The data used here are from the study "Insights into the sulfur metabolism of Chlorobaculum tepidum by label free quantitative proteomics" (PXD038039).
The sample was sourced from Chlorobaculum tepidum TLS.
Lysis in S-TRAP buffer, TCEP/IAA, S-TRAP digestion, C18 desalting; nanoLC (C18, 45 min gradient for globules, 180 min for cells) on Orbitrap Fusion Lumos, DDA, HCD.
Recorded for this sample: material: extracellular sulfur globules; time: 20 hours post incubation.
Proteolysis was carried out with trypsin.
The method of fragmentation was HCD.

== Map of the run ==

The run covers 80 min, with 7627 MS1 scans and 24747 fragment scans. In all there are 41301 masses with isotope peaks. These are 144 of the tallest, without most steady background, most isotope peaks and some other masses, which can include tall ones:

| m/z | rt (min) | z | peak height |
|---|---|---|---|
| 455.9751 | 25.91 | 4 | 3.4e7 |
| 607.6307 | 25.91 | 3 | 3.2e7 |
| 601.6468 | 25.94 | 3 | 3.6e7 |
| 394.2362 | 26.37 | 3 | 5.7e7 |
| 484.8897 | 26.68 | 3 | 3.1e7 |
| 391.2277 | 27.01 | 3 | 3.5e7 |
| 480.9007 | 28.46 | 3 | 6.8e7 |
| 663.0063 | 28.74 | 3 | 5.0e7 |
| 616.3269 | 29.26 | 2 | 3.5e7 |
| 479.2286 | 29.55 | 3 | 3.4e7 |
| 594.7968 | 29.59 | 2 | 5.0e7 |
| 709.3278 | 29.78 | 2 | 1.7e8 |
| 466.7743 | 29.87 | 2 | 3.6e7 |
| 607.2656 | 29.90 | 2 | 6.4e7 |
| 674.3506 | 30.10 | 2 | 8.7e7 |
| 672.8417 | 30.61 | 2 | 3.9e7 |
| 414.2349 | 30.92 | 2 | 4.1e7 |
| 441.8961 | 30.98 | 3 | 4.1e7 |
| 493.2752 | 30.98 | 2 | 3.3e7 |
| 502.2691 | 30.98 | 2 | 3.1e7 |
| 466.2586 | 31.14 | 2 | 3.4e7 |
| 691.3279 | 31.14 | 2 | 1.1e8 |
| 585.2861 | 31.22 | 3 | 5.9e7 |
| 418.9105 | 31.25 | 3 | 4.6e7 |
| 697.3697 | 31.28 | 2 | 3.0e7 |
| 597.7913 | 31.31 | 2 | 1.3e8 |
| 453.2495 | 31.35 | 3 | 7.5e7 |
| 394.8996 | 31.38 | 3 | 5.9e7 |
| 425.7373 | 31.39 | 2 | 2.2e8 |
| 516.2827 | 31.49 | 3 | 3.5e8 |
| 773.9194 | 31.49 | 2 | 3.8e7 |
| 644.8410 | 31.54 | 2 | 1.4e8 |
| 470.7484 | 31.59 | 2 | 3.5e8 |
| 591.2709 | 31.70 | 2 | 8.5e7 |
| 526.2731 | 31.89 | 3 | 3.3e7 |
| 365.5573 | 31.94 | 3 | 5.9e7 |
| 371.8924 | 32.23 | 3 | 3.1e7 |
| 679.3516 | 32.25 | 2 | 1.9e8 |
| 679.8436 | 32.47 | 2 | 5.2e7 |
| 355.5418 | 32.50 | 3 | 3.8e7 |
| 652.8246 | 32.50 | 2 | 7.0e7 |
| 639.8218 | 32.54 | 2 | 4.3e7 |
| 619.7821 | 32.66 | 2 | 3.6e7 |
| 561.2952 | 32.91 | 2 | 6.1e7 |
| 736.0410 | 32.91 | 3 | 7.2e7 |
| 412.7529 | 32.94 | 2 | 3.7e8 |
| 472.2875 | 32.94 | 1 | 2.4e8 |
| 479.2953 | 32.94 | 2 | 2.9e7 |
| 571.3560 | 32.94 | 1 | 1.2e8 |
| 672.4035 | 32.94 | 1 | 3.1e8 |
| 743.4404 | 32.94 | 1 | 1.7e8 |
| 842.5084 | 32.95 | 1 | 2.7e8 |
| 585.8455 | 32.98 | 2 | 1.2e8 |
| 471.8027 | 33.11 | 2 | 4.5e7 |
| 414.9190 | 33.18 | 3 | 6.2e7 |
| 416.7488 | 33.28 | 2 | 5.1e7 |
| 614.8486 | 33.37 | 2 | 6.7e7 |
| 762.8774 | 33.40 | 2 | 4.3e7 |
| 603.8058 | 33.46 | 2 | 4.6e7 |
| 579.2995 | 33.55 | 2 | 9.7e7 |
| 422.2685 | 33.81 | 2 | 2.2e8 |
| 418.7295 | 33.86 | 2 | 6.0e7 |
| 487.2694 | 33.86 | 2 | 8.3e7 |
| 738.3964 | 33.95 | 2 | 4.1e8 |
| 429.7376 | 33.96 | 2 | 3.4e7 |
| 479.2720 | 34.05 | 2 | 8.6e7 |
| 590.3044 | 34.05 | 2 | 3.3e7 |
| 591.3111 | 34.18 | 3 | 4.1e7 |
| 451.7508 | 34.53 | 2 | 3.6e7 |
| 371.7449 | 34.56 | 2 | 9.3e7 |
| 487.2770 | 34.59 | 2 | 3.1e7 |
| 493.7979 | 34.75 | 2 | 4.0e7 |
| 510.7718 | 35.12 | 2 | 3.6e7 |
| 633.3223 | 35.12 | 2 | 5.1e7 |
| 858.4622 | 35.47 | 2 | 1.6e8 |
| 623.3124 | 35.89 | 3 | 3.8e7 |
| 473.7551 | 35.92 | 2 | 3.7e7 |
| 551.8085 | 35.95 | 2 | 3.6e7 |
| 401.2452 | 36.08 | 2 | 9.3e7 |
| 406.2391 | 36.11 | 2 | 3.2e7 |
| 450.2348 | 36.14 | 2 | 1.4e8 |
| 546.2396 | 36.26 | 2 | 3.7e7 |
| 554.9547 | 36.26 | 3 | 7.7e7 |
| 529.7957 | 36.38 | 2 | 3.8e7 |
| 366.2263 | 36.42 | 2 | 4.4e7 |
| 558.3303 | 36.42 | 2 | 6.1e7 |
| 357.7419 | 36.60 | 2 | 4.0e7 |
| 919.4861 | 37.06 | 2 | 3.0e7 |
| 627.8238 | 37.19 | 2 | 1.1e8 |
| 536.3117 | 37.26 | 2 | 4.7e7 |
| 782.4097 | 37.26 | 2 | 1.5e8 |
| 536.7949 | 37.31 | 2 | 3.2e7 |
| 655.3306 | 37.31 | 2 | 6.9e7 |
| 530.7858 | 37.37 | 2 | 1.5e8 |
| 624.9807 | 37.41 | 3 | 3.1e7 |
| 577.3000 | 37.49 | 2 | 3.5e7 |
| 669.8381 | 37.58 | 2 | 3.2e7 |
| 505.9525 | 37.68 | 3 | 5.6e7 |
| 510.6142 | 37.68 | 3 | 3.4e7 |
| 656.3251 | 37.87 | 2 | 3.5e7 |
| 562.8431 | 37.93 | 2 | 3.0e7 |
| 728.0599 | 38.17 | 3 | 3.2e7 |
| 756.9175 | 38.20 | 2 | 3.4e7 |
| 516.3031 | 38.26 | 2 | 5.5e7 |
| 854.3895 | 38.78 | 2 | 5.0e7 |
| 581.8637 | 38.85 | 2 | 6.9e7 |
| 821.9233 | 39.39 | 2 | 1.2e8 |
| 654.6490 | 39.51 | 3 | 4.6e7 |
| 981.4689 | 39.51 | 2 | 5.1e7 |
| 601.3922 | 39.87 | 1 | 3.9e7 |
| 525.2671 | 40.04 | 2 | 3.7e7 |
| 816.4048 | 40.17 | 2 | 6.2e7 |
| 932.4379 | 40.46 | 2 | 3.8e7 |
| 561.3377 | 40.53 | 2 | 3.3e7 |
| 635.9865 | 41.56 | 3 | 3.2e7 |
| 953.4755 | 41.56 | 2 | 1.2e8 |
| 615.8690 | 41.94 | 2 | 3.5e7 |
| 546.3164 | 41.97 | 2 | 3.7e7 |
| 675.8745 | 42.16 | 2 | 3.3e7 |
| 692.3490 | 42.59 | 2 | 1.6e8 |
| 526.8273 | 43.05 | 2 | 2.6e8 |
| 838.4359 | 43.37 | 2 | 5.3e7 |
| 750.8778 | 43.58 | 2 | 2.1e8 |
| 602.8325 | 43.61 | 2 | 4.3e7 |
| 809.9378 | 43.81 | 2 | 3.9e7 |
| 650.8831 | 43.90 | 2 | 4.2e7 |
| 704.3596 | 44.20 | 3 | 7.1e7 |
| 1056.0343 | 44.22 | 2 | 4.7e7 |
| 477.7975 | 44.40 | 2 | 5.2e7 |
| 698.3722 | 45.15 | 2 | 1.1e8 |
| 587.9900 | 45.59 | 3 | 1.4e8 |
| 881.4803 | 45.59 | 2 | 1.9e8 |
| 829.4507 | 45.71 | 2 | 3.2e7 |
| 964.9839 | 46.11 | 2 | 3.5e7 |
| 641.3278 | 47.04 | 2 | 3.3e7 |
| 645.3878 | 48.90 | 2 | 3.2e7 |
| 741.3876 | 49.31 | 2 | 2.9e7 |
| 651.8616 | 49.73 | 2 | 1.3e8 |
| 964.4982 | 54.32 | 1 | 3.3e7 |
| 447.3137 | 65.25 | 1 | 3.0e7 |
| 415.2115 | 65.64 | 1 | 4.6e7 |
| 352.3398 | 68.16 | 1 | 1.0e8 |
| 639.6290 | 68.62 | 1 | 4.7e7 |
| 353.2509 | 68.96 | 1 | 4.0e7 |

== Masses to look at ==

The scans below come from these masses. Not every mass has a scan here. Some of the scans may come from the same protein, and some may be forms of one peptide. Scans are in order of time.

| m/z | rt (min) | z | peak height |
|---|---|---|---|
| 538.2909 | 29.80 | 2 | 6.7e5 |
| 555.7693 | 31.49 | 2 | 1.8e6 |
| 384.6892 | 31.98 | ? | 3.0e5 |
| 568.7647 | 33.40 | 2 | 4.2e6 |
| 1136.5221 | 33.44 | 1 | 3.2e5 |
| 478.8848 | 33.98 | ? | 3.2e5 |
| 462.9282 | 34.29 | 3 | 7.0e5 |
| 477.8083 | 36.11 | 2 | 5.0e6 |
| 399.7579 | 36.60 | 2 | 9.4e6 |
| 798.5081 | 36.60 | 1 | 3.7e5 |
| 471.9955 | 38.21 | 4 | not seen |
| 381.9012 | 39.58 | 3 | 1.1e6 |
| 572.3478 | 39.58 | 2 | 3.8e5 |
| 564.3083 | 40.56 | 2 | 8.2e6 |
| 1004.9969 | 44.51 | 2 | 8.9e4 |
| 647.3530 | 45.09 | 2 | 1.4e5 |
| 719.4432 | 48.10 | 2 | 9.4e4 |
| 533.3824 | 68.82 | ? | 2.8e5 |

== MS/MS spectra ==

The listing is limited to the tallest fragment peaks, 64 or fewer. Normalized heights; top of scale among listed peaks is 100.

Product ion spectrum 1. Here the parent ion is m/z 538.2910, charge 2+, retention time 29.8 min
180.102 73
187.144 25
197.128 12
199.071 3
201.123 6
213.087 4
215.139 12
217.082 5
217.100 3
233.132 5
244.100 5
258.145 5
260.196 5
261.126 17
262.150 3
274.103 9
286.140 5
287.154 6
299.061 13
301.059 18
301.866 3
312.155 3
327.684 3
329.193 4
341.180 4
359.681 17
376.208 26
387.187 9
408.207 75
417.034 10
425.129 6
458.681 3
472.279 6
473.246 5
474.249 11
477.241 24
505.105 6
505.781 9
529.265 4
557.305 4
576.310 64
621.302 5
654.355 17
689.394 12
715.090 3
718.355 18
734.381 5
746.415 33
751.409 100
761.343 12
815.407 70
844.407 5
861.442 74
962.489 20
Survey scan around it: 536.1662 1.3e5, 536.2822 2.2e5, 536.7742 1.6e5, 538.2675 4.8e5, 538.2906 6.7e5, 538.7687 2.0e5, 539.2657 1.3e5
Peptide: LTDGIVTNSR 99%
Protein: Glycosyl transferase (CT0224, Q8KFU7)
Marked peaks:
187.144 a2
197.128 b2-H2O
215.139 b2
262.150 y2
274.103 internal TDG
286.140 internal DGI
312.155 b3-H2O
387.187 b4
477.241 y4
576.310 y5
689.394 y6
746.415 y7
861.442 y8
962.489 y9

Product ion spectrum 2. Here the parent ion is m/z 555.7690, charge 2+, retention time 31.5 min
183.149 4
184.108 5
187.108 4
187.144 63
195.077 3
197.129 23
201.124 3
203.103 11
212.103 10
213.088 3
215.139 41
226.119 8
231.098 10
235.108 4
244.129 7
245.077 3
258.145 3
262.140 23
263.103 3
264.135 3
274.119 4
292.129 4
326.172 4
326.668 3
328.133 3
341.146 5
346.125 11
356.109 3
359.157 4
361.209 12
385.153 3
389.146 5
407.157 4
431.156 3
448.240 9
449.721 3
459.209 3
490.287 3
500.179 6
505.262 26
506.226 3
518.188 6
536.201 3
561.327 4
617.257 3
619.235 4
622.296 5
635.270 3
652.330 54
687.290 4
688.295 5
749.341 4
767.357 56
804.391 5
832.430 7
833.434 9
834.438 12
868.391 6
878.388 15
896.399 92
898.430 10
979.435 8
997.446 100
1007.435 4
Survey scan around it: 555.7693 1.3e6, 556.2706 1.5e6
Peptide: ITEDFGSVDK 99%
Protein: Superoxide dismutase (sodB, Q8KD44)
Marked peaks:
187.108 internal SV
187.144 a2
197.129 b2-H2O
203.103 internal TE-CO
213.088 internal TE-H2O
215.139 b2
231.098 internal TE
235.108 internal DF-CO
244.129 y2-H2O
245.077 internal ED
262.140 y2
263.103 internal DF
274.119 internal FGS-H2O
292.129 internal FGS
326.172 b3-H2O
326.668 y6++
346.125 internal TED
359.157 internal GSVD
361.209 y3
407.157 internal DFGS
448.240 y4
459.209 b4
505.262 y5
652.330 y6
749.341 y7-H2O
767.357 y7
878.388 y8-H2O
896.399 y8
979.435 y9-H2O
997.446 y9

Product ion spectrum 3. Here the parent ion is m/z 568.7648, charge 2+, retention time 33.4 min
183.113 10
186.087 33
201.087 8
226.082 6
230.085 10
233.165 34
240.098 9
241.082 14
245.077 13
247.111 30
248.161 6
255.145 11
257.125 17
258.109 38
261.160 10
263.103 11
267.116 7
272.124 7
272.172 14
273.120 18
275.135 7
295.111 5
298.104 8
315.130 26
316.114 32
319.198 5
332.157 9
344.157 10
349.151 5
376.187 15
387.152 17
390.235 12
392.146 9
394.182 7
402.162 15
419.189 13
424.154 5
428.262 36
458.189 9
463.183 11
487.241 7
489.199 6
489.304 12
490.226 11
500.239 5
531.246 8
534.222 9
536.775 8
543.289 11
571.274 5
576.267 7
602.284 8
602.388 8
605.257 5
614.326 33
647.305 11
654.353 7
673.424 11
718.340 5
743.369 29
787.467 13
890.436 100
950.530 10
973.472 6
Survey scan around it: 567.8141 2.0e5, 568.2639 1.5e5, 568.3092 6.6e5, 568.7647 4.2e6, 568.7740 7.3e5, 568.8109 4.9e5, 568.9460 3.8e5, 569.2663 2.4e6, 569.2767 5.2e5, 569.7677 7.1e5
Peptide: LFDEAAASGQQ 99%
Protein: C4-type zinc ribbon domain-containing protein (CT1375, Q8KCN8)
Marked peaks:
233.165 a2
257.125 y2-H2O
258.109 y2-NH3
261.160 b2
272.124 internal EAA
273.120 internal SGQ
275.135 y2
298.104 internal DEA-H2O
315.130 y3-NH3
316.114 internal DEA
332.157 y3
344.157 internal ASGQ
376.187 b3
387.152 internal DEAA
392.146 internal FDE
402.162 y4-NH3
419.189 y4
463.183 internal FDEA
490.226 y5
576.267 b5
647.305 b6
718.340 b7
Probably co-isolated: ANYNALVAATK [z=2] - b2 186.087, y2 248.161, y3 319.198, b3 349.151, y4 390.235, y5 489.304, y6 602.388, y7 673.424, y8 787.467, y9 950.530

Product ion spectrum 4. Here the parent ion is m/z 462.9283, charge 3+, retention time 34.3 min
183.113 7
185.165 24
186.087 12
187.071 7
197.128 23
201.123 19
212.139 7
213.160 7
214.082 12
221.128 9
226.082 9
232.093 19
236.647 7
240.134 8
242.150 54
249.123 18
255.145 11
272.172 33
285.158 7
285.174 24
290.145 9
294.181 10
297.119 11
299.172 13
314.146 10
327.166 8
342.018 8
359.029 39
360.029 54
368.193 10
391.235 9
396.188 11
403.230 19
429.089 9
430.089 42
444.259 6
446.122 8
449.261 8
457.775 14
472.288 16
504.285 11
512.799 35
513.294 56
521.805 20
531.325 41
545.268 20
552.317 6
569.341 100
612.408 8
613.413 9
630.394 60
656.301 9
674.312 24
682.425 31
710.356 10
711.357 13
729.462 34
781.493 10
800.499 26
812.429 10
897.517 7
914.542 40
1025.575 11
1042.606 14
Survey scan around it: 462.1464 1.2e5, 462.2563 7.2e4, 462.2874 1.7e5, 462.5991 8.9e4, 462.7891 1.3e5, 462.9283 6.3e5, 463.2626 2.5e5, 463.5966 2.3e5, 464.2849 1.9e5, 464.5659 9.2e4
Peptide: SGSIQNAVVKLDR 99%
Protein: C4-type zinc ribbon domain-containing protein (CT1375, Q8KCN8)
Marked peaks:
183.113 internal SI-H2O
186.087 internal NA
201.123 internal SI
214.082 b3-H2O
232.093 b3
285.158 internal NAV
290.145 y2
314.146 internal QNA
327.166 b4-H2O
403.230 y3
449.261 y8-NH3++
457.775 y8++
512.799 y9-H2O++
513.294 y9-NH3++
521.805 y9++
531.325 y4
569.341 y10-H2O++
630.394 y5
729.462 y6
800.499 y7
897.517 y8-NH3
914.542 y8
1025.575 y9-NH3
1042.606 y9
Probably co-isolated: AAVLPPTVR [z=2] - b3 242.150, y4 472.288, y6 682.425, y7 781.493

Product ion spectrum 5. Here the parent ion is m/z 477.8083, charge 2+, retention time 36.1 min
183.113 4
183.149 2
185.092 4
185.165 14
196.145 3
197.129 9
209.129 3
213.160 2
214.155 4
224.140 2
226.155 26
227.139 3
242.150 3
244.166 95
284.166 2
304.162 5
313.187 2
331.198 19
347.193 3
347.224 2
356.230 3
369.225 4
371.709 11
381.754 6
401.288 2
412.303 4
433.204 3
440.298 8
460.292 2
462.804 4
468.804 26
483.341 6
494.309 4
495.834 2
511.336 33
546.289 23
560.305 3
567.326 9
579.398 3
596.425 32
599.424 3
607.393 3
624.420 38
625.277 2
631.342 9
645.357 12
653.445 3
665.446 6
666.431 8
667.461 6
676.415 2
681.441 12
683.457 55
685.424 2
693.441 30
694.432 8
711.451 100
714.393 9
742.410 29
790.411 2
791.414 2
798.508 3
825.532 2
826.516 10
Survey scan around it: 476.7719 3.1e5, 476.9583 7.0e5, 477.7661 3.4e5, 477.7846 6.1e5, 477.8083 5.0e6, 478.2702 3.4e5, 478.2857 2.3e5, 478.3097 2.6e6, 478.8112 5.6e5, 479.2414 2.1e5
Peptide: RLGIALSPK 99%
Protein: Small ribosomal subunit protein uS4 (rpsD, P59129)
Marked peaks:
185.092 internal SP
226.155 y2-H2O
227.139 y2-NH3
242.150 internal GIA
244.166 y2
313.187 y3-H2O
331.198 y3
347.224 b7-H2O++
356.230 b7++
412.303 a4
440.298 b4
468.804 prec-H2O++
483.341 a5
494.309 b5-NH3
511.336 b5
596.425 a6
607.393 b6-NH3
624.420 b6
683.457 a7
685.424 y7
693.441 b7-H2O
694.432 b7-NH3
711.451 b7
798.508 y8

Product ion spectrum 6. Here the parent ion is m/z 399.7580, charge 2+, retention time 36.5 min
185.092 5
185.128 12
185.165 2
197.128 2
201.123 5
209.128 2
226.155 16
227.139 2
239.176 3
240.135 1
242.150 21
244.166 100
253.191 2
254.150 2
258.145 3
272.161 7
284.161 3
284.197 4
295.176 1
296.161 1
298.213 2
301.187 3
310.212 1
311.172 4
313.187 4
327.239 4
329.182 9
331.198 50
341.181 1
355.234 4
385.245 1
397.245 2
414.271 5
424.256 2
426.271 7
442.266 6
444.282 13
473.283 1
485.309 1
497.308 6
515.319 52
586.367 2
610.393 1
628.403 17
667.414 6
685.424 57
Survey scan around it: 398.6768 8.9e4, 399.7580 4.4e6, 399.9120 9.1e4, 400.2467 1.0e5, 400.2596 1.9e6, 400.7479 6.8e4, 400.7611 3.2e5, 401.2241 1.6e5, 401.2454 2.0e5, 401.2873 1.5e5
Against scan 5, this peptide measures about 156.10 Da lighter. The peaks in common include scan 5's y2, y3 and y7. Shifted by that mass: that scan's b4 to 284.197 (b3 here), b5 to 355.234 (b4 here).
Peptide: LGIALSPK 99%
Protein: Small ribosomal subunit protein uS4 (rpsD, P59129)
Marked peaks:
185.092 internal SP
185.128 internal IA
201.123 internal LS
226.155 y2-H2O
227.139 y2-NH3
242.150 internal GIA
244.166 y2
254.150 internal ALS-H2O
272.161 internal ALS
284.197 b3
298.213 internal IAL
313.187 y3-H2O
327.239 a4
331.198 y3
355.234 b4
385.245 internal IALS
426.271 y4-H2O
444.282 y4
497.308 y5-H2O
515.319 y5
610.393 y6-H2O
628.403 y6
667.414 y7-H2O
685.424 y7

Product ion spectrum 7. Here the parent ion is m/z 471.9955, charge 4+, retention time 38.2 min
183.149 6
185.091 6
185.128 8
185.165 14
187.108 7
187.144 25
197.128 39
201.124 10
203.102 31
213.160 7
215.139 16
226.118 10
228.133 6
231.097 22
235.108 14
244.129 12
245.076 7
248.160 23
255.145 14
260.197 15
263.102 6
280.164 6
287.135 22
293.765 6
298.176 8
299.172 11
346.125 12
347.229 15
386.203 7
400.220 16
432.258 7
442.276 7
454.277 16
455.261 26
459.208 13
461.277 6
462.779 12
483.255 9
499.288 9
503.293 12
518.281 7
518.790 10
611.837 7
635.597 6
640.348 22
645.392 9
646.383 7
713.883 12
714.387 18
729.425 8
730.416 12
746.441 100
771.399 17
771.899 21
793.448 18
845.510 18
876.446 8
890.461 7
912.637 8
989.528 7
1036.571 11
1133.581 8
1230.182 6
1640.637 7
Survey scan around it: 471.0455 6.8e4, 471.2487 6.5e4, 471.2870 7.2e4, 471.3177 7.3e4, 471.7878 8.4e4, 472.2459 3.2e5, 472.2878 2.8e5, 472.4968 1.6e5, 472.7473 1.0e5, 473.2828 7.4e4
Relative to scan 2, the neutral mass is about 774.43 Da heavier. The peaks in common include that scan's b2 and b4. Shifted by that mass, divided by the ion's charge: scan 2's y2 to 1036.571 (y8 here), y6++ to 713.883 (y12++ here).
Peptide: ITEDFGSVDKFKEELK 99%
Protein: Superoxide dismutase (sodB, Q8KD44)
Marked peaks:
187.144 a2
197.128 b2-H2O
215.139 b2
226.118 internal GSV-H2O
244.129 internal GSV
260.197 y2
346.125 internal TED
386.203 y13++++
459.208 b4
461.277 y7++
518.281 y4
518.790 y8++
611.837 y10++
640.348 y11++
646.383 y5
713.883 y12++
714.387 y12++ M+1
771.399 y13++
771.899 y13++ M+1
793.448 y6
1036.571 y8

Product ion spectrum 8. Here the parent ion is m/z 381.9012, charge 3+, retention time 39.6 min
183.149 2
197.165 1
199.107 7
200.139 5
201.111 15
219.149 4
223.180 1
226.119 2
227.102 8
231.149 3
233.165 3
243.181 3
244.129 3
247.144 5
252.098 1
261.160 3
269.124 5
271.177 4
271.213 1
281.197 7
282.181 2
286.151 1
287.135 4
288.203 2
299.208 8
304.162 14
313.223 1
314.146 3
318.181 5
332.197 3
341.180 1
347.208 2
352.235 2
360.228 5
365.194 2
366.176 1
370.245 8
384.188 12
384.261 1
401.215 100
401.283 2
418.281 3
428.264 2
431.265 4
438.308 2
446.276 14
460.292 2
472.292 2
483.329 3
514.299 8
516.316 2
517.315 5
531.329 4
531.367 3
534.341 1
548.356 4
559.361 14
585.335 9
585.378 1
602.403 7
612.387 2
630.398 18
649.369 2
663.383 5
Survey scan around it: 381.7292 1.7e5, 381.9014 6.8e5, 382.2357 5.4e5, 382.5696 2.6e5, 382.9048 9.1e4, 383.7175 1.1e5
Peptide: KAVFLAIPER 99%
Protein: Small ribosomal subunit protein uS4 (rpsD, P59129)
Marked peaks:
199.107 internal PE-CO
200.139 b2
201.111 y3++
219.149 internal VF-CO
227.102 internal PE
233.165 internal FL-CO
247.144 internal VF
261.160 internal FL
271.177 b5-H2O++
271.213 a3
281.197 b3-H2O
282.181 b3-NH3
286.151 y2-H2O
287.135 y2-NH3
299.208 b3
304.162 y2
318.181 internal AVF
332.197 internal FLA
360.228 internal VFL
384.188 y3-NH3
401.215 y3
418.281 a4
428.264 b4-H2O
431.265 internal AVFL
446.276 b4
514.299 y4
531.367 a5
559.361 b5
585.335 y5
602.403 a6
612.387 b6-H2O
630.398 b6

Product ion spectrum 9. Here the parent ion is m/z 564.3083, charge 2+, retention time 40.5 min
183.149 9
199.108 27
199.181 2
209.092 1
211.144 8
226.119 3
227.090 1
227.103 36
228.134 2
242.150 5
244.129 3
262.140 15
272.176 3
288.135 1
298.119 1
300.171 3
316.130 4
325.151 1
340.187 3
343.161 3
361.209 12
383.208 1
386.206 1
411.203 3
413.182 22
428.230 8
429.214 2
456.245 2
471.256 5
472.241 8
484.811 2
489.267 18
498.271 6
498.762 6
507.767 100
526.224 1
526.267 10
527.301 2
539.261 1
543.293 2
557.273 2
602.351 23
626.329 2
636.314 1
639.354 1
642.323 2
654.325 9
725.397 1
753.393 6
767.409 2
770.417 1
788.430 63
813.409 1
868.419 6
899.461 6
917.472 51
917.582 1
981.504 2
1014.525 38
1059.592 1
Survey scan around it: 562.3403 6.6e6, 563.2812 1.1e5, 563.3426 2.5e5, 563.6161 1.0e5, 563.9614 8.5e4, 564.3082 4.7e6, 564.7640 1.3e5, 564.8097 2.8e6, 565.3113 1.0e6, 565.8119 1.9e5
Peptide: IPEWIQVDK 99%
Protein: Small ribosomal subunit protein uS4 (rpsD, P59129)
Marked peaks:
183.149 a2
199.108 internal PE-CO
209.092 internal PE-H2O
211.144 b2
227.103 internal PE
228.134 internal QV
242.150 internal IQ
244.129 y2-H2O
262.140 y2
272.176 internal WI-CO
288.135 internal EW-CO
298.119 internal EW-H2O
300.171 internal WI
316.130 internal EW
340.187 b3
343.161 internal QVD
361.209 y3
386.206 y6-NH3++
411.203 internal EWI-H2O
413.182 internal PEW
428.230 internal WIQ
429.214 internal EWI
456.245 internal IQVD
471.256 y4-H2O
472.241 y4-NH3
489.267 y4
498.271 a4
498.762 y8-H2O++
507.767 y8++
526.267 b4
527.301 internal WIQV
557.273 internal EWIQ
602.351 y5
639.354 b5
654.325 internal PEWIQ
753.393 internal PEWIQV
767.409 b6
770.417 y6-H2O
788.430 y6
899.461 y7-H2O
917.472 y7
981.504 b8
1014.525 y8

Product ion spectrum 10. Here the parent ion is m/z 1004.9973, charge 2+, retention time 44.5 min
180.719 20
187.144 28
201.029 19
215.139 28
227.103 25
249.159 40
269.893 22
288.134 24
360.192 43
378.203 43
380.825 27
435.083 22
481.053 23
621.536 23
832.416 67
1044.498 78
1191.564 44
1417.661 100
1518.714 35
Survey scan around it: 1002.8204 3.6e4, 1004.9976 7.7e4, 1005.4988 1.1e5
Peptide: YLTITPEFPDGTQELER 90%
Protein: Tetraacyldisaccharide 4'-kinase (lpxK, Q8KBV6)
Marked peaks:
187.144 internal LT-CO
215.139 internal LT
227.103 internal PE
249.159 a2
360.192 b3-H2O
378.203 b3
832.416 y7
1044.498 y9
1191.564 y10
1417.661 y12
1518.714 y13

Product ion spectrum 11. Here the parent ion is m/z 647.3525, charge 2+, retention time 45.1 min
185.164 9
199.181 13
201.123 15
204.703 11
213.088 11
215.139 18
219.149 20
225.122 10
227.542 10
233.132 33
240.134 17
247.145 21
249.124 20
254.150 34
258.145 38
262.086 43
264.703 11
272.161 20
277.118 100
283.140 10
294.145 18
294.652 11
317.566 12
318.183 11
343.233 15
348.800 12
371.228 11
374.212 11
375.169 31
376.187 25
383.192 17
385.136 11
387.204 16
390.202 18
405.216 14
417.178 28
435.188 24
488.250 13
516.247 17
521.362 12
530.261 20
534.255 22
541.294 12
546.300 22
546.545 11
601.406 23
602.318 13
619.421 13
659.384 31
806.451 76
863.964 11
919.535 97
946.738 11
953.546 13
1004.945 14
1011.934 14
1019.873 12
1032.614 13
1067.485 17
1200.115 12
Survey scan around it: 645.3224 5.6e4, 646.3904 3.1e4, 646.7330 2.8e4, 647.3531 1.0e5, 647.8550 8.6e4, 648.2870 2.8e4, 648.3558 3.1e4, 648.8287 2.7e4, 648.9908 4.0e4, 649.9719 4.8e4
Peptide: M(ox)NILFINSIGR 99%
Protein: Glycosyl transferase (CT0224, Q8KFU7)
Marked peaks:
240.134 internal SIG-H2O
258.145 internal SIG
262.086 b2
375.169 b3
488.250 b4
546.300 y5
659.384 y6
806.451 y7
919.535 y8
1032.614 y9

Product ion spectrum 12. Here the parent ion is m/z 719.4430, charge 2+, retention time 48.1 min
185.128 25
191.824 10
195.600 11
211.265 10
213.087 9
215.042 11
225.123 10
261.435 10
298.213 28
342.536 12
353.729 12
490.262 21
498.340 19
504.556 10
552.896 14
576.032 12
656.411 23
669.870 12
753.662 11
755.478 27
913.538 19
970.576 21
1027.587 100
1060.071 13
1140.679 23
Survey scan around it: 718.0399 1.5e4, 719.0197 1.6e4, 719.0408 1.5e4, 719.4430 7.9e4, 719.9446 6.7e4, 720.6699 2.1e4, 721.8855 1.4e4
Peptide: ALLLGGSAVSAPLLR 99%
Protein: O-succinylbenzoic acid--CoA ligase (menE, Q8KBE0)
Marked peaks:
185.128 b2
298.213 b3
498.340 y4
656.411 y6
755.478 y7
913.538 y9
970.576 y10
1027.587 y11
1140.679 y12

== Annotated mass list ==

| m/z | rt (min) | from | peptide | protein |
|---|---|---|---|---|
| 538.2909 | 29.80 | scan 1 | LTDGIVTNSR | Glycosyl transferase (Q8KFU7) |
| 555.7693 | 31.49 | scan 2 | ITEDFGSVDK | sodB |
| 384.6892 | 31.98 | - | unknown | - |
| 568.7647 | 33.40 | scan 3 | LFDEAAASGQQ | C4-type zinc ribbon domain-containing protein (Q8KCN8) |
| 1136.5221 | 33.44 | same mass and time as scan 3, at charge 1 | LFDEAAASGQQ | C4-type zinc ribbon domain-containing protein (Q8KCN8) |
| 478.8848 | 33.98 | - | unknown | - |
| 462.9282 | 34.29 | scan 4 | SGSIQNAVVKLDR | C4-type zinc ribbon domain-containing protein (Q8KCN8) |
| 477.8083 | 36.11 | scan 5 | RLGIALSPK | rpsD |
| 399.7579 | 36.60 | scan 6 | LGIALSPK | rpsD |
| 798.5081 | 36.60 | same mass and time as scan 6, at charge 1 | LGIALSPK | rpsD |
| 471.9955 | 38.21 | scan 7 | ITEDFGSVDKFKEELK | sodB |
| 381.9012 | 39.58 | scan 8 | KAVFLAIPER | rpsD |
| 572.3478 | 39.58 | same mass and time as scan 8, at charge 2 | KAVFLAIPER | rpsD |
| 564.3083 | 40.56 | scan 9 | IPEWIQVDK | rpsD |
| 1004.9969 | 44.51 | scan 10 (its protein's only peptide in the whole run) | YLTITPEFPDGTQELER | lpxK (rests on one peptide) |
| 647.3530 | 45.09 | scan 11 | M(ox)NILFINSIGR | Glycosyl transferase (Q8KFU7) |
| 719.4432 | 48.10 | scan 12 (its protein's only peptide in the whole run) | ALLLGGSAVSAPLLR | menE (rests on one peptide) |
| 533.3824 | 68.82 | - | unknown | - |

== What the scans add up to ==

- Scans 1 and 11: 2 peptides of Glycosyl transferase (CT0224, Q8KFU7). These scans cover residues 1-11 and 130-139 of its 370 residues.
- Scans 2 and 7: 2 peptides of Superoxide dismutase (sodB, Q8KD44). These scans cover residues 102-117 of its 200 residues.
- Scans 3 and 4: 2 peptides of C4-type zinc ribbon domain-containing protein (CT1375, Q8KCN8). These scans cover residues 193-205 and 243-253 of its 253 residues.
- Scans 5, 6, 8 and 9: 4 peptides of Small ribosomal subunit protein uS4 (rpsD, P59129). These scans cover residues 14-22, 164-172 and 176-185 of its 203 residues.